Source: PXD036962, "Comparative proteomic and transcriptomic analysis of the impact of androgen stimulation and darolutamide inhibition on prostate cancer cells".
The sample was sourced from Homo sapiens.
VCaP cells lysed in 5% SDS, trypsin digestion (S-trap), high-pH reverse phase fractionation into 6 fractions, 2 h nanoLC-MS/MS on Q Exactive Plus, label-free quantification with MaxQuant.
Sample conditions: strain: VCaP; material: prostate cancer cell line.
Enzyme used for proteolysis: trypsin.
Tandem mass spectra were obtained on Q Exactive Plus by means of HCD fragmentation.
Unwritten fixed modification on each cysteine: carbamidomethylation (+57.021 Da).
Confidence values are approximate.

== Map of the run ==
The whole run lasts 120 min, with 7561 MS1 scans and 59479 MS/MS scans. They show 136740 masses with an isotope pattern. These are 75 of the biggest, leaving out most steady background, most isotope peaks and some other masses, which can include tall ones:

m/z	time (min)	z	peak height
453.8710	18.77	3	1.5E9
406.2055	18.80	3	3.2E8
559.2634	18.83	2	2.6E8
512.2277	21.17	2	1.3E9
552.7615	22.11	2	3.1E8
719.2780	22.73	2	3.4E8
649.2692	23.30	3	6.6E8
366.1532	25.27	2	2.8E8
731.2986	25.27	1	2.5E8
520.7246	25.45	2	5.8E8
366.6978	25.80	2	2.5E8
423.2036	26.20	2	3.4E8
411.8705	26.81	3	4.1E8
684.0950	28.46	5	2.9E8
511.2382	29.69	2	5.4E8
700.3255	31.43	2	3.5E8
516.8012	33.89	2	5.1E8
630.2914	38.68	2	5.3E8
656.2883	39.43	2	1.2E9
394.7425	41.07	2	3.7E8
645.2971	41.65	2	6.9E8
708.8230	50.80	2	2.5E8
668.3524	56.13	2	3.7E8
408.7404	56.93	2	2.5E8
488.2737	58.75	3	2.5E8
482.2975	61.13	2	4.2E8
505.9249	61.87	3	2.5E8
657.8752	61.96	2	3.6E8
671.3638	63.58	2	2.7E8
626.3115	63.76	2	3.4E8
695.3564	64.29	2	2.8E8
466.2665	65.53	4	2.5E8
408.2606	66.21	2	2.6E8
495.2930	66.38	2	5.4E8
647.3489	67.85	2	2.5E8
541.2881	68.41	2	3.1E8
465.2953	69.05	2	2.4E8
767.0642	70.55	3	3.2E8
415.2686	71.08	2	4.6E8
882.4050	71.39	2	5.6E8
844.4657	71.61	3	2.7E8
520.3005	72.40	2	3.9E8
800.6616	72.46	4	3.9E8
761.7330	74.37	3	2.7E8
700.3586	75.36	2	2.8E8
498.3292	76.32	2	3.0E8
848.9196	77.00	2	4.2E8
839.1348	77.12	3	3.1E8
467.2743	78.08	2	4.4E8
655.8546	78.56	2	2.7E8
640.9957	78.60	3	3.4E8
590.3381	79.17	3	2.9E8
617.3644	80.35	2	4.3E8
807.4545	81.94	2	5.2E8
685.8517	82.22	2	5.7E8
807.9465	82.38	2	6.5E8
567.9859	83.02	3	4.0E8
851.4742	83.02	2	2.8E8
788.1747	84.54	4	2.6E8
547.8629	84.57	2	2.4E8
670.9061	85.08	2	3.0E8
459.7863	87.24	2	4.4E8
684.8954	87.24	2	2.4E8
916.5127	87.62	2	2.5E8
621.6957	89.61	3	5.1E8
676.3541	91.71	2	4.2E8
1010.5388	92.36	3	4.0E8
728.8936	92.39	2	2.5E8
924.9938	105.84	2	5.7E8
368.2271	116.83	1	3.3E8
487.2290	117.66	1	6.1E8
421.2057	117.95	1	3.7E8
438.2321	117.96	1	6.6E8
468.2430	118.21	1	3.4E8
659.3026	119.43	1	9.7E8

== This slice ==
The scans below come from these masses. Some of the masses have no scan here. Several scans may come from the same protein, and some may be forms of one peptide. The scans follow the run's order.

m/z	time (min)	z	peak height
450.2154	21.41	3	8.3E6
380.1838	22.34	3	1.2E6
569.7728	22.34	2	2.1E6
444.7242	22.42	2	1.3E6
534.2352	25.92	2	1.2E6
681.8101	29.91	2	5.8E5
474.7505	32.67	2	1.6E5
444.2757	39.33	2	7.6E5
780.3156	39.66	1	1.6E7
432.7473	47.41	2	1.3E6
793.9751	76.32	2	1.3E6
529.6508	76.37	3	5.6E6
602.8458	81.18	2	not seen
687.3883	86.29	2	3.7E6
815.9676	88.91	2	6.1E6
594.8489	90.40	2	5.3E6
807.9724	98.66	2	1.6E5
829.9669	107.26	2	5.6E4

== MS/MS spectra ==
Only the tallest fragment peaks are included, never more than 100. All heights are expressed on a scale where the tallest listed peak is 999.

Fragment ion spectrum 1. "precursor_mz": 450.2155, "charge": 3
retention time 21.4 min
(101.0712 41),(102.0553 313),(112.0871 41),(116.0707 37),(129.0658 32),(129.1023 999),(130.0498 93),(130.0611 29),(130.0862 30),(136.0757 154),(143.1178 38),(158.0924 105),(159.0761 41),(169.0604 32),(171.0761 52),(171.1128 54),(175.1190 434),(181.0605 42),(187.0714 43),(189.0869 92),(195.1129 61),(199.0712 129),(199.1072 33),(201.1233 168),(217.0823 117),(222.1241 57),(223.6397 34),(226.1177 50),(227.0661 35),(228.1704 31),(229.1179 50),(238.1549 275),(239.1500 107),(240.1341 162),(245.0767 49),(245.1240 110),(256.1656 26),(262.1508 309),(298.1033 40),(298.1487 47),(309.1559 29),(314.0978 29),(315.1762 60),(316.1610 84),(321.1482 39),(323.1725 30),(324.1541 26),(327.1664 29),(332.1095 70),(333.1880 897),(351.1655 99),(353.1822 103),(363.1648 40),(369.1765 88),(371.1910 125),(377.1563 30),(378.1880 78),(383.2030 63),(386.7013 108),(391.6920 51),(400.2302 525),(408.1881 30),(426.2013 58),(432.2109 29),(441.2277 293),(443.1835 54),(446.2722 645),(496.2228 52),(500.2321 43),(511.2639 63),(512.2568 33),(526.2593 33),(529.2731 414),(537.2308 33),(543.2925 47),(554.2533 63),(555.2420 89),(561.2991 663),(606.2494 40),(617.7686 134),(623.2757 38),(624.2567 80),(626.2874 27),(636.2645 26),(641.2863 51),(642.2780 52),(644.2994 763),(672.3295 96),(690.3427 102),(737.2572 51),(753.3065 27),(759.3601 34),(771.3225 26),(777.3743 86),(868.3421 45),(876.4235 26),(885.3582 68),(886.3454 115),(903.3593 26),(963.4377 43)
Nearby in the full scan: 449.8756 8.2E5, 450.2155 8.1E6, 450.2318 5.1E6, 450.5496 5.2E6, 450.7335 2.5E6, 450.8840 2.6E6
Rank 1: QKEGESEDLASR, 99%
Interpreted peaks: y1 (175.1190) | y2 (262.1508) | y3 (333.1880) | y4 (446.2722) | y4(2+) (223.6397) | y5 (561.2991) | y6 (690.3427) | y7 (777.3743) | y9 (963.4377) | y1-NH3 (158.0924) | y2-NH3 (245.1240) | y3-H2O (315.1762) | y3-NH3 (316.1610) | y5-H2O (543.2925) | y6-H2O (672.3295) | y7-H2O (759.3601) | b2-H2O (239.1500) | b2-NH3 (240.1341) | b3-NH3 (369.1765) | b4-NH3 (426.2013) | b5-H2O (554.2533) | b5-NH3 (555.2420) | b6-H2O (641.2863) | b6-NH3 (642.2780) | b6-H2O(2+) (321.1482) | b7-NH3 (771.3225) | b8-H2O (885.3582) | b8-NH3 (886.3454) | b8-H2O(2+) (443.1835) | a1 (101.0712) | AS internal (159.0761) | EG-H2O internal (169.0604) | EG internal (187.0714) | ES-CO internal (189.0869) | ES-H2O internal (199.0712) | DL-CO internal (201.1233) | ES internal (217.0823) | ED-H2O internal (227.0661) | DL internal (229.1179) | ED internal (245.0767) | SED-H2O internal (314.0978) | SED internal (332.1095) | immonium E (102.0553) | immonium R-NH3 (112.0871)

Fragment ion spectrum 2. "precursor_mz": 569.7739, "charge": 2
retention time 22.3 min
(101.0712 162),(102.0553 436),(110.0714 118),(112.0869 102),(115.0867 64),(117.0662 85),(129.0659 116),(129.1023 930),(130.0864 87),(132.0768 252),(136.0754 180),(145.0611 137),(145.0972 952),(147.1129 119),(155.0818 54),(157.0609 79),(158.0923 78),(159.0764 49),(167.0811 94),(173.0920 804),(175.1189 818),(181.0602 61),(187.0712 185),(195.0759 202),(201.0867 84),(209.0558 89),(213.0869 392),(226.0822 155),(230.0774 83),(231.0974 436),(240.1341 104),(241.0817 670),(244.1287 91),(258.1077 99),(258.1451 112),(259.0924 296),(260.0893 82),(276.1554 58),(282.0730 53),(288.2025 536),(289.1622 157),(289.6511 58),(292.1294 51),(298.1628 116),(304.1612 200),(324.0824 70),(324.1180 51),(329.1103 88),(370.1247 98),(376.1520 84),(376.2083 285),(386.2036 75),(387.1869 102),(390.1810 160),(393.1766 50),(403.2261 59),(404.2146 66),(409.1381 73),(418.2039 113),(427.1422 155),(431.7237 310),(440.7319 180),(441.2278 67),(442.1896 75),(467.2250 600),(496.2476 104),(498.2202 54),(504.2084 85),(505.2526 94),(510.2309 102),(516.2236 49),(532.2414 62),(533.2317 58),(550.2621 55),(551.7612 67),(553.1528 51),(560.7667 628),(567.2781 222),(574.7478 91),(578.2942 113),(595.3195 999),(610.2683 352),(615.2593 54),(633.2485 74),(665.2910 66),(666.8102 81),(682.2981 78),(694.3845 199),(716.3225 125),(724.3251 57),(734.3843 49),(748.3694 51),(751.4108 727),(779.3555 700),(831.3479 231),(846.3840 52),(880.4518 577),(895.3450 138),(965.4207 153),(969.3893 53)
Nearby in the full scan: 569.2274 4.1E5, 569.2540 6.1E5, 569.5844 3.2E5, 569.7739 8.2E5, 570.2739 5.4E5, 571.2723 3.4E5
Rank 1: EEEGVKYER, 99%
Interpreted peaks: y1 (175.1189) | y2 (304.1612) | y3 (467.2250) | y4 (595.3195) | y4(2+) (298.1628) | y5 (694.3845) | y6 (751.4108) | y6(2+) (376.2083) | y7 (880.4518) | y7(2+) (440.7319) | y8(2+) (505.2526) | b2 (259.0924) | y1-NH3 (158.0923) | y4-NH3 (578.2942) | y4-NH3(2+) (289.6511) | y6-NH3 (734.3843) | y7-H2O(2+) (431.7237) | y8-H2O(2+) (496.2476) | b2-H2O (241.0817) | b3-H2O (370.1247) | b4-H2O (427.1422) | a1 (102.0553) | a2 (231.0974) | p-H2O(2+) (560.7667) | EG-CO internal (159.0764) | EG internal (187.0712) | immonium R-NH3 (112.0869) | immonium Y (136.0754)

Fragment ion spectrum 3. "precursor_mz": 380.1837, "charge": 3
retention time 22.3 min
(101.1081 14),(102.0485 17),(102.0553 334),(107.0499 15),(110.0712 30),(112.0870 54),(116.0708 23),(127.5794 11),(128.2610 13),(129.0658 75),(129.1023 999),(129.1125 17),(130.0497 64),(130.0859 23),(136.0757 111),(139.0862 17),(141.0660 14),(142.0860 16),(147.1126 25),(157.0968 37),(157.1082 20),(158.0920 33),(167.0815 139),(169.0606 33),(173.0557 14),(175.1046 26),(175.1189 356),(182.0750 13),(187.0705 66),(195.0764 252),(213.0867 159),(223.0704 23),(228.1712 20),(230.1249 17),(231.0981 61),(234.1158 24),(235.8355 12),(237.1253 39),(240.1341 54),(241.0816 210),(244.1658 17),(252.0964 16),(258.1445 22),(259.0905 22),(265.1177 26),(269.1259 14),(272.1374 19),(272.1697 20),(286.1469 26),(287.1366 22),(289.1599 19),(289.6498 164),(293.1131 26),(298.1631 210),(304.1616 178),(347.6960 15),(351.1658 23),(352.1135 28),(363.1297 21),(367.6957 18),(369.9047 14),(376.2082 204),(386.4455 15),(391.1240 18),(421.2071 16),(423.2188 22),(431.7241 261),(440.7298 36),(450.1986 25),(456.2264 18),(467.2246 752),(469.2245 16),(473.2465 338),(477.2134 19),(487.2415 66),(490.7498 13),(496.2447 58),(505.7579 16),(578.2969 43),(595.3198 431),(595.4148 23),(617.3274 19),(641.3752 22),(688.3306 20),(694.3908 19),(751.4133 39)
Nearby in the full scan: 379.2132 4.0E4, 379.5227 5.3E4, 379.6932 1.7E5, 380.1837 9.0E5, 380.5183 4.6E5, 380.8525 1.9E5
Same neutral mass as scan 2, in a different charge state and at about the same time. The peaks in common include scan 2's y2, y3, y4, y4(2+), y5, y6, y6(2+) and y7(2+).
Rank 1: EEEGVKYER, 99%
Interpreted peaks: y1 (175.1189) | y2 (304.1616) | y3 (467.2246) | y3(2+) (234.1158) | y4 (595.3198) | y4(2+) (298.1631) | y5 (694.3908) | y5(2+) (347.6960) | y6 (751.4133) | y6(2+) (376.2082) | y7(2+) (440.7298) | b2 (259.0905) | y1-H2O (157.1082) | y1-NH3 (158.0920) | y2-NH3 (287.1366) | y3-NH3 (450.1986) | y4-NH3 (578.2969) | y4-H2O(2+) (289.1599) | y4-NH3(2+) (289.6498) | y6-NH3(2+) (367.6957) | y7-H2O(2+) (431.7241) | y8-H2O(2+) (496.2447) | b2-H2O (241.0816) | a1 (102.0553) | a2 (231.0981) | GV-CO internal (129.1023) | GV internal (157.0968) | EG-H2O internal (169.0606) | EG internal (187.0705) | VK internal (228.1712) | YE-CO internal (265.1177) | YE internal (293.1131) | KYE internal (421.2071) | immonium K (101.1081) | immonium R-NH3 (112.0870) | immonium R (129.1125) | immonium Y (136.0757)

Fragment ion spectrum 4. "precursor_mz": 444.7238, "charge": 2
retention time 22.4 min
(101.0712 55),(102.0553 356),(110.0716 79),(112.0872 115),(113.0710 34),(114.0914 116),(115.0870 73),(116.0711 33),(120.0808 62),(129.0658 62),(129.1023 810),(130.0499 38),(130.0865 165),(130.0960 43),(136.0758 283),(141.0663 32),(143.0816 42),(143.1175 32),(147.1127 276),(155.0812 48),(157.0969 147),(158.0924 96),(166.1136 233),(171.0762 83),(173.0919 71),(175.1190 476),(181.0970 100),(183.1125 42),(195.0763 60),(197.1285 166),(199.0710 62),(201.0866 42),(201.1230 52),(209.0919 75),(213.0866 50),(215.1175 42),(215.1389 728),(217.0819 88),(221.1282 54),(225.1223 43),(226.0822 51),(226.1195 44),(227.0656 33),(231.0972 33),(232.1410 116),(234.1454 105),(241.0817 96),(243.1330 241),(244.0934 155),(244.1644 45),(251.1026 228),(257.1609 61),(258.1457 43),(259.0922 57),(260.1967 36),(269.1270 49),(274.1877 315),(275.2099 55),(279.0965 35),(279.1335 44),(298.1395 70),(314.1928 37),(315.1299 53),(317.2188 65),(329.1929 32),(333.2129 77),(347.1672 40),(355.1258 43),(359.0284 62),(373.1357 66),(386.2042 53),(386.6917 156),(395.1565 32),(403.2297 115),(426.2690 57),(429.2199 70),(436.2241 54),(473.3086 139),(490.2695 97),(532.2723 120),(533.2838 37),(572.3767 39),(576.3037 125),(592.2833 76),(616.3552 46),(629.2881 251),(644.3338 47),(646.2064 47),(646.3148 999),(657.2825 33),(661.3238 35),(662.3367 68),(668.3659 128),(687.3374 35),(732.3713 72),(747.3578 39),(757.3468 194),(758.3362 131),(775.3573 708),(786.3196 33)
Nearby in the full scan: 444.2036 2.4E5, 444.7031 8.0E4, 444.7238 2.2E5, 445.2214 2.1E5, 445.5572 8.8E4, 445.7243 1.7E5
Rank 1: IENEEVR, 99%
Interpreted peaks: y1 (175.1190) | y2 (274.1877) | y3 (403.2297) | y4 (532.2723) | y5 (646.3148) | y6 (775.3573) | b2 (243.1330) | y1-NH3 (158.0924) | y2-NH3 (257.1609) | y3-NH3 (386.2042) | y5-NH3 (629.2881) | y6-H2O (757.3468) | y6-NH3 (758.3362) | b2-H2O (225.1223) | a2 (215.1389) | ENE-H2O internal (355.1258) | ENE internal (373.1357) | immonium E (102.0553) | immonium R-NH3 (112.0872)

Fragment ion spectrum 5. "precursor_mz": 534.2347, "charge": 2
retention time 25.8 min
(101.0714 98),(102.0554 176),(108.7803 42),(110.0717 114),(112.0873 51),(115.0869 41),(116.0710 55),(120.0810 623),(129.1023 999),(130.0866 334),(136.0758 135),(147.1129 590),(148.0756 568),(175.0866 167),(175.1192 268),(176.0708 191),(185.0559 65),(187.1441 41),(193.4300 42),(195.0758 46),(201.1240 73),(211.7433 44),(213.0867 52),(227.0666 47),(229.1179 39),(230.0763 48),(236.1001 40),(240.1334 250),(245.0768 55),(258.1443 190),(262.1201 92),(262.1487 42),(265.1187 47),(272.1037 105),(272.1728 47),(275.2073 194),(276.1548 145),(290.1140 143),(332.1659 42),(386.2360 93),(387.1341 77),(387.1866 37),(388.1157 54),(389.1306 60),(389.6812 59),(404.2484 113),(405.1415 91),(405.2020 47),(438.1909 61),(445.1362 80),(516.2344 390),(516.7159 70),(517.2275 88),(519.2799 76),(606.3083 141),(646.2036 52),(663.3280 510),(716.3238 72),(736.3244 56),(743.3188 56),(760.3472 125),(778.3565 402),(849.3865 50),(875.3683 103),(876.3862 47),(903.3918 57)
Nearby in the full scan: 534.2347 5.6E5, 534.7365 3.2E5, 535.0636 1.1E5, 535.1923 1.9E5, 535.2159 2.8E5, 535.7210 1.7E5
Rank 1: [Formyl]-FNDGSDEKK, 80%
Interpreted peaks: y1 (147.1129) | y2 (275.2073) | y3 (404.2484) | y4 (519.2799) | y5 (606.3083) | y6 (663.3280) | y6(2+) (332.1659) | y7 (778.3565) | y7(2+) (389.6812) | b1 (176.0708) | b2 (290.1140) | b3 (405.1415) | y1-H2O (129.1023) | y1-NH3 (130.0866) | y3-H2O (386.2360) | y7-H2O (760.3472) | y8-NH3 (875.3683) | y8-NH3(2+) (438.1909) | b2-H2O (272.1037) | b3-H2O (387.1341) | b3-NH3 (388.1157) | b4-NH3 (445.1362) | b6-H2O (646.2036) | a1 (148.0756) | a2 (262.1201) | DE-H2O internal (227.0666) | ND internal (230.0763) | EK-H2O internal (240.1334) | DE internal (245.0768) | EK internal (258.1443) | GSDE internal (389.1306) | immonium E (102.0554) | immonium F (120.0810)

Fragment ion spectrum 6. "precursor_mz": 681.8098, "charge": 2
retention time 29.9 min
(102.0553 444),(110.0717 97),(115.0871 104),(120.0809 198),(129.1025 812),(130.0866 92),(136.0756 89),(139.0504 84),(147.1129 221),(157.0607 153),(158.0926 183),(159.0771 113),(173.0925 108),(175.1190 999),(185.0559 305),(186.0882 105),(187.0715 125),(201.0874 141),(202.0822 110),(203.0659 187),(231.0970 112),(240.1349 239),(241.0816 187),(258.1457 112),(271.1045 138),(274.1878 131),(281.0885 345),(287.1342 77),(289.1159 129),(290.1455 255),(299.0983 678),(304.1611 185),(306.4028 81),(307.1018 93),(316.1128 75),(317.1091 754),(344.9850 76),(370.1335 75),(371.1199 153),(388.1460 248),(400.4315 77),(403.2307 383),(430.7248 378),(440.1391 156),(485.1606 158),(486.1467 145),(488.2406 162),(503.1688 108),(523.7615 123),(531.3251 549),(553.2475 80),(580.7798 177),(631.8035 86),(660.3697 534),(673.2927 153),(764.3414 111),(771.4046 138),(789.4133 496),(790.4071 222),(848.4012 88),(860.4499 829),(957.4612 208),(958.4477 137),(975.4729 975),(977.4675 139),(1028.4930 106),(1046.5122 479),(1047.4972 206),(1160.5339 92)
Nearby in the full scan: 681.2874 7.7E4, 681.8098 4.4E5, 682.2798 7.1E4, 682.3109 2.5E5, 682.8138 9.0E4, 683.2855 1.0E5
Rank 1: [Formyl]-SSNADAEEKLDR, 85%
Interpreted peaks: y1 (175.1190) | y2 (290.1455) | y3 (403.2307) | y4 (531.3251) | y5 (660.3697) | y6 (789.4133) | y7 (860.4499) | y7(2+) (430.7248) | y8 (975.4729) | y8(2+) (488.2406) | y9 (1046.5122) | y9(2+) (523.7615) | y10(2+) (580.7798) | b2 (203.0659) | b3 (317.1091) | b4 (388.1460) | b5 (503.1688) | y1-NH3 (158.0926) | y6-H2O (771.4046) | y8-H2O (957.4612) | y8-NH3 (958.4477) | y9-H2O (1028.4930) | b2-H2O (185.0559) | b3-H2O (299.0983) | b4-H2O (370.1335) | b4-NH3 (371.1199) | b5-H2O (485.1606) | b5-NH3 (486.1467) | a3 (289.1159) | p-NH3(2+) (673.2927) | AD-CO internal (159.0771) | AE-CO internal (173.0925) | NA internal (186.0882) | AD internal (187.0715) | AE internal (201.0874) | SN internal (202.0822) | EK-H2O internal (240.1349) | EK internal (258.1457) | DAE internal (316.1128) | immonium E (102.0553)

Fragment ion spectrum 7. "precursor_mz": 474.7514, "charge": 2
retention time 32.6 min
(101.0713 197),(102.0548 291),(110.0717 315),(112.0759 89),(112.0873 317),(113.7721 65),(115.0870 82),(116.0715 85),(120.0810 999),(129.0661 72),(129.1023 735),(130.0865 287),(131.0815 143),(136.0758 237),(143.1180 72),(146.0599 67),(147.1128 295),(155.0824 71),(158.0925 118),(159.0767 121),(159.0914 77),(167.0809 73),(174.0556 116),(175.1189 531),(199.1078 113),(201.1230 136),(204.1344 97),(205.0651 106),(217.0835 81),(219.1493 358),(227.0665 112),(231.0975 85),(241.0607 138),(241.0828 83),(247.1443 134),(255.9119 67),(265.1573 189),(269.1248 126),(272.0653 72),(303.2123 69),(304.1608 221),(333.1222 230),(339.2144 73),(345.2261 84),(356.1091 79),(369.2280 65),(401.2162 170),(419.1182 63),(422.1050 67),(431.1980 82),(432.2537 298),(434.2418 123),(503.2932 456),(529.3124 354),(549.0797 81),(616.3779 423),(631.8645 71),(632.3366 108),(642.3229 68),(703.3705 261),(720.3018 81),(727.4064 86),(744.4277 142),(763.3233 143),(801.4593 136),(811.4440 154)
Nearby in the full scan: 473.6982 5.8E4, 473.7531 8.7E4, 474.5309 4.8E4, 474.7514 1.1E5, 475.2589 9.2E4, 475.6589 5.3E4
Rank 1: M[Oxidation]GQLASGIR, 99%
Interpreted peaks: y1 (175.1189) | y3 (345.2261) | y4 (432.2537) | y5 (503.2932) | y6 (616.3779) | y7 (744.4277) | y8 (801.4593) | b2 (205.0651) | b3 (333.1222) | y1-NH3 (158.0925) | y7-NH3 (727.4064) | b3-CH4SO (269.1248) | immonium Q (101.0713) | immonium R-NH3 (112.0873)

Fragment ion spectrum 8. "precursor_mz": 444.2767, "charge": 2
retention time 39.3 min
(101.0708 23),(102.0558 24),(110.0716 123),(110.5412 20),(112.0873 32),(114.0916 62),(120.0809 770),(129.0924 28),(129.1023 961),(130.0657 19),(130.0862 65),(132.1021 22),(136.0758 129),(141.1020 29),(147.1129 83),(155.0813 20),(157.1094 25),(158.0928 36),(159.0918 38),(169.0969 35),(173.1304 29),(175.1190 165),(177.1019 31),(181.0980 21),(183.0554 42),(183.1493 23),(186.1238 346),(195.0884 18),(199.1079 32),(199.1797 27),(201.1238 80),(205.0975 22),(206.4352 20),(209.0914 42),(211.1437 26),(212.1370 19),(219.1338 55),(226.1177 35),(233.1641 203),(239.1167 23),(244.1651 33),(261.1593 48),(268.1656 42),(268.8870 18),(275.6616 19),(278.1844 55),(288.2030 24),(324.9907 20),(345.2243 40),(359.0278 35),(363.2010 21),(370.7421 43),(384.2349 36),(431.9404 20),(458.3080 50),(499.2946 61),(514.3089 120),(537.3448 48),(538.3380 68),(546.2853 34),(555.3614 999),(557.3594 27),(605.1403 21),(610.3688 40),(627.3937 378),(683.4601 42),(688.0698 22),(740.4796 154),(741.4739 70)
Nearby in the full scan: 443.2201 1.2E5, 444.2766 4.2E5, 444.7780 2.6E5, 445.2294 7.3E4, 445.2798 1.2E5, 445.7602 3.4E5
Rank 1: FGKPLGIR, 99%
Interpreted peaks: y1 (175.1190) | y2 (288.2030) | y3 (345.2243) | y4 (458.3080) | y5 (555.3614) | y5(2+) (278.1844) | y6 (683.4601) | y7 (740.4796) | y7(2+) (370.7421) | b2 (205.0975) | y1-H2O (157.1094) | y1-NH3 (158.0928) | y5-NH3 (538.3380) | a2 (177.1019) | PLG internal (268.1656) | immonium R-NH3 (112.0873) | immonium F (120.0809)

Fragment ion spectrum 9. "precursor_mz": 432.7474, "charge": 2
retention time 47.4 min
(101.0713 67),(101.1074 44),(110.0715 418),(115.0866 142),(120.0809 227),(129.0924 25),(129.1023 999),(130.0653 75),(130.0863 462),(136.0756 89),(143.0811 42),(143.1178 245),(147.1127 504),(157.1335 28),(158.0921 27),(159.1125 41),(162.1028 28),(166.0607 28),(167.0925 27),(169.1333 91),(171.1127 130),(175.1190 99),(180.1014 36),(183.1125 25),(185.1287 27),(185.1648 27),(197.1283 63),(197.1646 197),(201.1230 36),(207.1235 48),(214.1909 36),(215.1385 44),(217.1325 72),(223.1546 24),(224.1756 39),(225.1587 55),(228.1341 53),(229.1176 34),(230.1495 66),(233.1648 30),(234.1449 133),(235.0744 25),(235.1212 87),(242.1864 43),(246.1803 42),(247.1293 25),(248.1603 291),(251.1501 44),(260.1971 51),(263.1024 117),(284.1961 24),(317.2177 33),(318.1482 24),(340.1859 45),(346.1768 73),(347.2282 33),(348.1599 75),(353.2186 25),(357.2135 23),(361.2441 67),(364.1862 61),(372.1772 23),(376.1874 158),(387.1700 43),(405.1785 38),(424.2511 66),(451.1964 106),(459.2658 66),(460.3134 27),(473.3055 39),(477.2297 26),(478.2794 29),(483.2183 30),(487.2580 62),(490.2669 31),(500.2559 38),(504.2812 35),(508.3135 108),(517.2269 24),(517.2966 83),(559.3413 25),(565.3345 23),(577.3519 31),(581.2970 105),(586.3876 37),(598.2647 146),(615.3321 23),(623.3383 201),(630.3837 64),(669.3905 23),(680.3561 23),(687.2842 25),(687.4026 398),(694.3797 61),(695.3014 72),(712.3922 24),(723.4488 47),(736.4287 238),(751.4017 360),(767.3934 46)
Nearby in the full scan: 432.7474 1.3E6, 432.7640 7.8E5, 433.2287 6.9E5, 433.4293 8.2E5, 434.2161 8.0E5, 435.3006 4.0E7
Rank 1: IGLM[Oxidation]SLSK, 99%
Interpreted peaks: y1 (147.1127) | y2 (234.1449) | y3 (347.2282) | y5 (581.2970) | y6 (694.3797) | y7 (751.4017) | b2 (171.1127) | b3 (284.1961) | y1-H2O (129.1023) | y1-NH3 (130.0863) | y5-CH4SO (517.2966) | y6-CH4SO (630.3837) | y7-CH4SO (687.4026) | b5-H2O (500.2559) | a2 (143.1178) | GLM[Oxidation] internal (318.1482) | LM[Oxidation]S internal (348.1599) | GLM[Oxidation]S internal (405.1785) | immonium K (101.1074)
Apparently also in the isolation window: KIDFLTK (2+, m/z 432.76): b2 (242.1864) | y2 (248.1603) | b3 (357.2135) | y3 (361.2441) | b4 (504.2812) | y4 (508.3135) | y5 (623.3383) | y6 (736.4287)

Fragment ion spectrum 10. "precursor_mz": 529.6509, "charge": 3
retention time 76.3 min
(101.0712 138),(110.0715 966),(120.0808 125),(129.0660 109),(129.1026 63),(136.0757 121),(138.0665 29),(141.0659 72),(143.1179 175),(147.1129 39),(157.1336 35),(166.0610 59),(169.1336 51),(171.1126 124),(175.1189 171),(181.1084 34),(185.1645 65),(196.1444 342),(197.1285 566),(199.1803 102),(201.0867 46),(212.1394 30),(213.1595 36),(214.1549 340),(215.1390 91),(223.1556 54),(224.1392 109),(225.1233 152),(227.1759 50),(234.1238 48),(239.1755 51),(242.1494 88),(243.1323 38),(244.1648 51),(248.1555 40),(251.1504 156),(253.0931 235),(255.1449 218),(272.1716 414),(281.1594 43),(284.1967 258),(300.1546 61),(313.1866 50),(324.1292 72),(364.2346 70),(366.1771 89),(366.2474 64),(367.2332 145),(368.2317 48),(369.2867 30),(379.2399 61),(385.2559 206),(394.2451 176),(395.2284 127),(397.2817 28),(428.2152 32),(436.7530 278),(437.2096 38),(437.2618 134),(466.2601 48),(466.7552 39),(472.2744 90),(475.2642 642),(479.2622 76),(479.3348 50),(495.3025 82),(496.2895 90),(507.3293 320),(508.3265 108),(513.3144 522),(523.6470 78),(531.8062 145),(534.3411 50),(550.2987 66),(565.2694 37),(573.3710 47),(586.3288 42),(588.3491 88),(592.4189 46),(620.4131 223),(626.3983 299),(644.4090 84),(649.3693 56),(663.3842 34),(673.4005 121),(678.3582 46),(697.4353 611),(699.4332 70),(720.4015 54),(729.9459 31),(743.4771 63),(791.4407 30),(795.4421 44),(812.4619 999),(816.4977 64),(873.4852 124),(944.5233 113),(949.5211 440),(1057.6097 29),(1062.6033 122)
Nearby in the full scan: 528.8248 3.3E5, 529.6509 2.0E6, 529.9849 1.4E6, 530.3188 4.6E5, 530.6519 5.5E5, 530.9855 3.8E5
Rank 1: QLGLLLHDAIQIPR, 99%
Interpreted peaks: y1 (175.1189) | y2 (272.1716) | y3 (385.2559) | y4 (513.3144) | y5 (626.3983) | y6 (697.4353) | y7 (812.4619) | y8 (949.5211) | y8(2+) (475.2642) | y9 (1062.6033) | y9(2+) (531.8062) | y10(2+) (588.3491) | y12(2+) (673.4005) | y13(2+) (729.9459) | b2 (242.1494) | y2-NH3 (255.1449) | y3-NH3 (368.2317) | y4-H2O (495.3025) | y4-NH3 (496.2895) | y7-NH3 (795.4421) | y8-H2O(2+) (466.2601) | y8-NH3(2+) (466.7552) | b2-H2O (224.1392) | b2-NH3 (225.1233) | b3-H2O (281.1594) | b4-H2O (394.2451) | b4-NH3 (395.2284) | b5-H2O (507.3293) | b6-H2O (620.4131) | b7-H2O(2+) (379.2399) | b8-NH3 (873.4852) | b8-H2O(2+) (436.7530) | b9-NH3 (944.5233) | b9-H2O(2+) (472.2744) | b10-NH3 (1057.6097) | a1 (101.0712) | a2 (214.1549) | p-H2O(3+) (523.6470) | LG-CO internal (143.1179) | LG internal (171.1126) | LL-CO internal (199.1803) | LH-CO internal (223.1556) | LL internal (227.1759) | LH internal (251.1504) | HD internal (253.0931) | LGL internal (284.1967) | DAI internal (300.1546) | AIQ internal (313.1866) | HDA internal (324.1292) | LLH internal (364.2346) | LHD internal (366.1771) | LGLL internal (397.2817) | DAIQ internal (428.2152) | LLHD internal (479.2622) | immonium H (110.0715)

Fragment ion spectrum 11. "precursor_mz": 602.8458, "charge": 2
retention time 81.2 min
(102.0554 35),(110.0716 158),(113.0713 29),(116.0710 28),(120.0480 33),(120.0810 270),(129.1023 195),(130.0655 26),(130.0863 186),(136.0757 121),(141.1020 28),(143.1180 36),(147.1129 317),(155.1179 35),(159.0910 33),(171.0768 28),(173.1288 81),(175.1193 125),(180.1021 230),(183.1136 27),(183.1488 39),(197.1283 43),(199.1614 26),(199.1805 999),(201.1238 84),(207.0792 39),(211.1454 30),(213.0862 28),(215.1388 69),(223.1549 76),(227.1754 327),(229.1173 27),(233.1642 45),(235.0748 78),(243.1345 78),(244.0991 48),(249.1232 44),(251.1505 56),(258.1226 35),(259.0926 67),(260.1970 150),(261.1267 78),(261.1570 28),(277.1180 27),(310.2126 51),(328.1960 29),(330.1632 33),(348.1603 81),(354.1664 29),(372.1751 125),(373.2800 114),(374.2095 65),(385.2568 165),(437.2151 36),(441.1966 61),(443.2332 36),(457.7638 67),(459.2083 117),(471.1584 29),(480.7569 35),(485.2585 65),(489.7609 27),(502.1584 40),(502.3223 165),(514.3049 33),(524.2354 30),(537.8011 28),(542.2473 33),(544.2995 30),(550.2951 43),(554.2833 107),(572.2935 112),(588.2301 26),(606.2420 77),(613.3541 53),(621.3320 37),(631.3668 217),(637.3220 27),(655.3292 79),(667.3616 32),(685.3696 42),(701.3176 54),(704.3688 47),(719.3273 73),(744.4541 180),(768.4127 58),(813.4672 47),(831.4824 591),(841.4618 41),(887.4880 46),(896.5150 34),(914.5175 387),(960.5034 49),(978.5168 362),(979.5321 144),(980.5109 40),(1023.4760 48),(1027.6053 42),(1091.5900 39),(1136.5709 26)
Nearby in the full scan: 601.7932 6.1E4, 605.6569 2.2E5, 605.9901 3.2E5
Rank 1: LLM[Oxidation]SLEELIK, 99%
Interpreted peaks: y1 (147.1129) | y2 (260.1970) | y3 (373.2800) | y4 (502.3223) | y5 (631.3668) | y6 (744.4541) | y7 (831.4824) | y8 (978.5168) | y8(2+) (489.7609) | y9 (1091.5900) | b2 (227.1754) | b3 (374.2095) | y1-H2O (129.1023) | y1-NH3 (130.0863) | y5-H2O (613.3541) | y7-H2O (813.4672) | y8-CH4SO (914.5175) | y8-H2O (960.5034) | y8-CH4SO(2+) (457.7638) | y8-H2O(2+) (480.7569) | y9-CH4SO (1027.6053) | b3-CH4SO (310.2126) | b4-H2O (443.2332) | b7-CH4SO (768.4127) | a2 (199.1805) | SL-CO internal (173.1288) | SL-H2O internal (183.1136) | SL internal (201.1238) | M[Oxidation]S-CO internal (207.0792) | LE-CO internal (215.1388) | M[Oxidation]S internal (235.0748) | LE internal (243.1345) | EE internal (259.0926) | LM[Oxidation] internal (261.1267) | SLE internal (330.1632) | LM[Oxidation]S internal (348.1603) | LEE-H2O internal (354.1664) | LEE internal (372.1751) | SLEE internal (459.2083) | LEEL internal (485.2585) | immonium E (102.0554)

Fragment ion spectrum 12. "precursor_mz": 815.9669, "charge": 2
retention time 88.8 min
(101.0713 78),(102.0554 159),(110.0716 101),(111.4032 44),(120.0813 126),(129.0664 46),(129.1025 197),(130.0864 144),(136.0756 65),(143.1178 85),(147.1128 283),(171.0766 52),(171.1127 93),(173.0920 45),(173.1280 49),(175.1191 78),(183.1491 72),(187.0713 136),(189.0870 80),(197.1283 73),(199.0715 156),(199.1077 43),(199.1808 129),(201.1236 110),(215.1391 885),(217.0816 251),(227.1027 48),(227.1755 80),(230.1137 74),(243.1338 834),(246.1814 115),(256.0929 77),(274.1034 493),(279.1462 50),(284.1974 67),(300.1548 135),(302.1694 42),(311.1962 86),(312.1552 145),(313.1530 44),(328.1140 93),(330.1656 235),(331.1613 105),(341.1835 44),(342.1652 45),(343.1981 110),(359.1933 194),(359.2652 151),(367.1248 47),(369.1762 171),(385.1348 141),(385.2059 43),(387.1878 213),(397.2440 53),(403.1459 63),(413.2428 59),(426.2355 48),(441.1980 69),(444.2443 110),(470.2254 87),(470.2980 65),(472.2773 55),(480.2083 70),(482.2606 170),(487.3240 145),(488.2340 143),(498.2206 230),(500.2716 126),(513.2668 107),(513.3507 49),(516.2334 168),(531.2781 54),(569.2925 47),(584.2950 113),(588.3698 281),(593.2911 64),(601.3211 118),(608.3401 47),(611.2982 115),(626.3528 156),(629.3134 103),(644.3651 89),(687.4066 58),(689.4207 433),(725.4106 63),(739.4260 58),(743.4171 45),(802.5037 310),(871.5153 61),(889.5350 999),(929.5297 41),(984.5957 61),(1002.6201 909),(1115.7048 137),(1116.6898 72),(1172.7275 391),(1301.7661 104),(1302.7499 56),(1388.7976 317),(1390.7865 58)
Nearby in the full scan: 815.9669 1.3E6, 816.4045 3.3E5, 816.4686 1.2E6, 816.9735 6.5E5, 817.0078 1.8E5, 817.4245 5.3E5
Rank 1: IESEGLLSLTTQLVK, 99%
Interpreted peaks: y1 (147.1128) | y2 (246.1814) | y3 (359.2652) | y4 (487.3240) | y5 (588.3698) | y6 (689.4207) | y7 (802.5037) | y8 (889.5350) | y9 (1002.6201) | y10 (1115.7048) | y11 (1172.7275) | y12 (1301.7661) | y13 (1388.7976) | b2 (243.1338) | b3 (330.1656) | b5 (516.2334) | b6 (629.3134) | y1-H2O (129.1025) | y1-NH3 (130.0864) | y4-NH3 (470.2980) | b3-H2O (312.1552) | b4-H2O (441.1980) | b5-H2O (498.2206) | b6-H2O (611.2982) | a2 (215.1391) | a3 (302.1694) | a5 (488.2340) | a6 (601.3211) | GL-CO internal (143.1178) | GL internal (171.1127) | LS-CO internal (173.1280) | EG internal (187.0713) | ES-CO internal (189.0870) | ES-H2O internal (199.0715) | LL-CO internal (199.1808) | LS internal (201.1236) | ES internal (217.0816) | LL internal (227.1755) | TQ internal (230.1137) | SEG-H2O internal (256.0929) | SEG internal (274.1034) | GLL internal (284.1974) | EGL internal (300.1548) | TTQ-H2O internal (313.1530) | TTQ internal (331.1613) | TQL internal (343.1981) | SEGL internal (387.1878) | ESEG internal (403.1459) | EGLL internal (413.2428) | LTTQ internal (444.2443) | immonium Q (101.0713) | immonium E (102.0554)

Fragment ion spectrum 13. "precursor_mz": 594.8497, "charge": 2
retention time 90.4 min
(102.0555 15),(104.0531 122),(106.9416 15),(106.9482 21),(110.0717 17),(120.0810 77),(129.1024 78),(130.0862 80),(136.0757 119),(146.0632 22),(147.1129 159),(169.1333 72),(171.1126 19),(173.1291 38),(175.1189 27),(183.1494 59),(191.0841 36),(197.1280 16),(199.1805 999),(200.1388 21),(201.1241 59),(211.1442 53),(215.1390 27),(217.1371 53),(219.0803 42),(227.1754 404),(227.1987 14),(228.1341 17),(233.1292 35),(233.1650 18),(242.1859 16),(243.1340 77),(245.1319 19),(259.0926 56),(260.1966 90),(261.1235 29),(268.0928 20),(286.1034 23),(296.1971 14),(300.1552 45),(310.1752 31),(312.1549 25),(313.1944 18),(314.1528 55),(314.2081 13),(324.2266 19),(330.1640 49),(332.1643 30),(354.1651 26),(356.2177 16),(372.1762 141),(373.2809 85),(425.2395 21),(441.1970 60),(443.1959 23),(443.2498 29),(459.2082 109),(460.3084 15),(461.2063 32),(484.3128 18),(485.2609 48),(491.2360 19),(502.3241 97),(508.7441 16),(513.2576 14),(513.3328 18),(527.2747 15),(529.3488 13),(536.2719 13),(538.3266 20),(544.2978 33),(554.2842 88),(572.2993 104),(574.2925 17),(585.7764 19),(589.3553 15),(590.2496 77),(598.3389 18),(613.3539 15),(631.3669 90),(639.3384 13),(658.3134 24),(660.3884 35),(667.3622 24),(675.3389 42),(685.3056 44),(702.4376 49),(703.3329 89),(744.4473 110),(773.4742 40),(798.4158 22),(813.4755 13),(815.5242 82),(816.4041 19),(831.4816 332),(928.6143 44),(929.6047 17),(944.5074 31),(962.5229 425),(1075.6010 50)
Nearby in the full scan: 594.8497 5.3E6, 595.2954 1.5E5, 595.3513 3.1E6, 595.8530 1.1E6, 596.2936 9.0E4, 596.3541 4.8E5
Compared with scan 11, this peptide measures about 15.99 Da lighter. Shared peaks include that scan's b2, y1, y2, y3, y4, y5, y6 and y7. Shifted by that mass: that scan's y8 to 962.5229, y9 to 1075.6010.
Rank 1: LLMSLEELIK, 99%
Interpreted peaks: y1 (147.1129) | y2 (260.1966) | y3 (373.2809) | y4 (502.3241) | y5 (631.3669) | y6 (744.4473) | y7 (831.4816) | y8 (962.5229) | y9 (1075.6010) | b2 (227.1754) | y1-H2O (129.1024) | y1-NH3 (130.0862) | y2-H2O (242.1859) | y4-H2O (484.3128) | y5-H2O (613.3539) | y7-H2O (813.4755) | y8-H2O (944.5074) | a2 (199.1805) | SL-CO internal (173.1291) | MS-CO internal (191.0841) | SL internal (201.1241) | LE-CO internal (215.1390) | LM-CO internal (217.1371) | MS internal (219.0803) | LE internal (243.1340) | LM internal (245.1319) | EE internal (259.0926) | SLE-H2O internal (312.1549) | LMS-H2O internal (314.1528) | SLE internal (330.1640) | LMS internal (332.1643) | LEE-H2O internal (354.1651) | ELI internal (356.2177) | LEE internal (372.1762) | SLEE internal (459.2082) | MSLE internal (461.2063) | LEEL internal (485.2609) | immonium E (102.0555) | immonium M (104.0531)

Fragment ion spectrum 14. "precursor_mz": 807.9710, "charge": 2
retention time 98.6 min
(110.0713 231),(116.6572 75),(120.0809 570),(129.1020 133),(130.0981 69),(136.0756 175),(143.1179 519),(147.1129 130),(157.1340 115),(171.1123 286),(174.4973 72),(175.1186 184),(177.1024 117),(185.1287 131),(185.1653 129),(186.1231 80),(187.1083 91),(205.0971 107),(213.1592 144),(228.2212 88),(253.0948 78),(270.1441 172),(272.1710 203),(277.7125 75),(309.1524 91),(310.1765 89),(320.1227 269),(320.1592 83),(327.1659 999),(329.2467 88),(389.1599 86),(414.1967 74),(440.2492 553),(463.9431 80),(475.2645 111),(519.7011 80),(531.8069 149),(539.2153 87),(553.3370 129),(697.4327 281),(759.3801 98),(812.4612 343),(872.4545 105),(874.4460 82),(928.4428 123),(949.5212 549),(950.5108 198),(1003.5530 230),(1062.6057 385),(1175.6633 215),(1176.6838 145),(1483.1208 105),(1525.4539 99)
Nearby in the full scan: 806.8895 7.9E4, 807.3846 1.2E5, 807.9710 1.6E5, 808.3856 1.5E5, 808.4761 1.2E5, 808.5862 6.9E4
Compared with scan 10, the neutral mass is about 28.00 Da heavier. Shared peaks include scan 10's y1, y2, y6, y7, y8, y8(2+), y9 and y9(2+). Shifted by that mass: that scan's b2 to 270.1441.
Rank 1: [Formyl]-QLGLLLHDAIQIPR, 90%
Interpreted peaks: y1 (175.1186) | y2 (272.1710) | y6 (697.4327) | y7 (812.4612) | y8 (949.5212) | y8(2+) (475.2645) | y9 (1062.6057) | y9(2+) (531.8069) | b2 (270.1441) | b3 (327.1659) | b4 (440.2492) | b5 (553.3370) | b3-H2O (309.1524) | LG-CO internal (143.1179) | AI-CO internal (157.1340) | LG internal (171.1123) | AI internal (185.1287) | HD internal (253.0948) | immonium H (110.0713)

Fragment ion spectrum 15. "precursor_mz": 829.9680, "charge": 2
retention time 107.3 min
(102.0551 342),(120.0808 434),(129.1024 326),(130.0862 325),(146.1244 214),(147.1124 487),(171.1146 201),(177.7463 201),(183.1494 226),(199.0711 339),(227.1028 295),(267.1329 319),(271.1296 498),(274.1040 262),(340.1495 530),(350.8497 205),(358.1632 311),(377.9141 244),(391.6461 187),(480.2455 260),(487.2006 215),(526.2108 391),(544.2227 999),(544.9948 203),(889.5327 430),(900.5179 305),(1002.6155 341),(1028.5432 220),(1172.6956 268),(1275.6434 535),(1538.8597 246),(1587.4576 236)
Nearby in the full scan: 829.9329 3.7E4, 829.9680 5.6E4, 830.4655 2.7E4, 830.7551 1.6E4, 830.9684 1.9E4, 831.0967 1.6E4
Compared with scan 12, this peptide measures about 28.00 Da heavier. The peaks in common include that scan's y1, y8 and y9. Shifted by that mass: scan 12's b2 to 271.1296, b3 to 358.1632, b5 to 544.2227.
Rank 1: [Formyl]-IESEGLLSLTTQLVK, 90%
Interpreted peaks: y1 (147.1124) | y8 (889.5327) | y9 (1002.6155) | b2 (271.1296) | b3 (358.1632) | b4 (487.2006) | b5 (544.2227) | y1-H2O (129.1024) | y1-NH3 (130.0862) | b3-H2O (340.1495) | b5-H2O (526.2108) | SEG internal (274.1040) | immonium E (102.0551)

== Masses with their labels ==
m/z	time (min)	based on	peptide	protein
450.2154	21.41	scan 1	QKEGESEDLASR	GOLGA2
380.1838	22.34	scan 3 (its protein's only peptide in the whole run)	EEEGVKYER	DEPTOR (rests on one peptide)
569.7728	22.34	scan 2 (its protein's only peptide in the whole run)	EEEGVKYER	DEPTOR (rests on one peptide)
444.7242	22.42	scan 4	IENEEVR	SRGAP3
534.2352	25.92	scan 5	[Formyl]-FNDGSDEKK (uncertain)	ATP5F1A, if the peptide is right
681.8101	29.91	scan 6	[Formyl]-SSNADAEEKLDR	PQBP1
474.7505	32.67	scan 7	M[Oxidation]GQLASGIR	UTRN
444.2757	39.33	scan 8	FGKPLGIR	DDX23
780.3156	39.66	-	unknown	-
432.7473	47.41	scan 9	IGLM[Oxidation]SLSK	UTRN
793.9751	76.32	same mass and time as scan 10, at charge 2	QLGLLLHDAIQIPR	UTRN
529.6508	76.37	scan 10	QLGLLLHDAIQIPR	UTRN
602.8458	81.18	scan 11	LLM[Oxidation]SLEELIK	UTRN
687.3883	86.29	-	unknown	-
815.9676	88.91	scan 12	IESEGLLSLTTQLVK	MRPS27
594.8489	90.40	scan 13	LLMSLEELIK	UTRN
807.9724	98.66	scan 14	[Formyl]-QLGLLLHDAIQIPR	UTRN
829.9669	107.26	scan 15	[Formyl]-IESEGLLSLTTQLVK	MRPS27

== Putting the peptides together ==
- Scans 7, 9, 10, 11, 13 and 14: 4 peptides of Utrophin (UTRN, P46939). These scans cover residues 1856-1864, 2564-2573, 2958-2965 and 2990-3003 of its 3433 residues.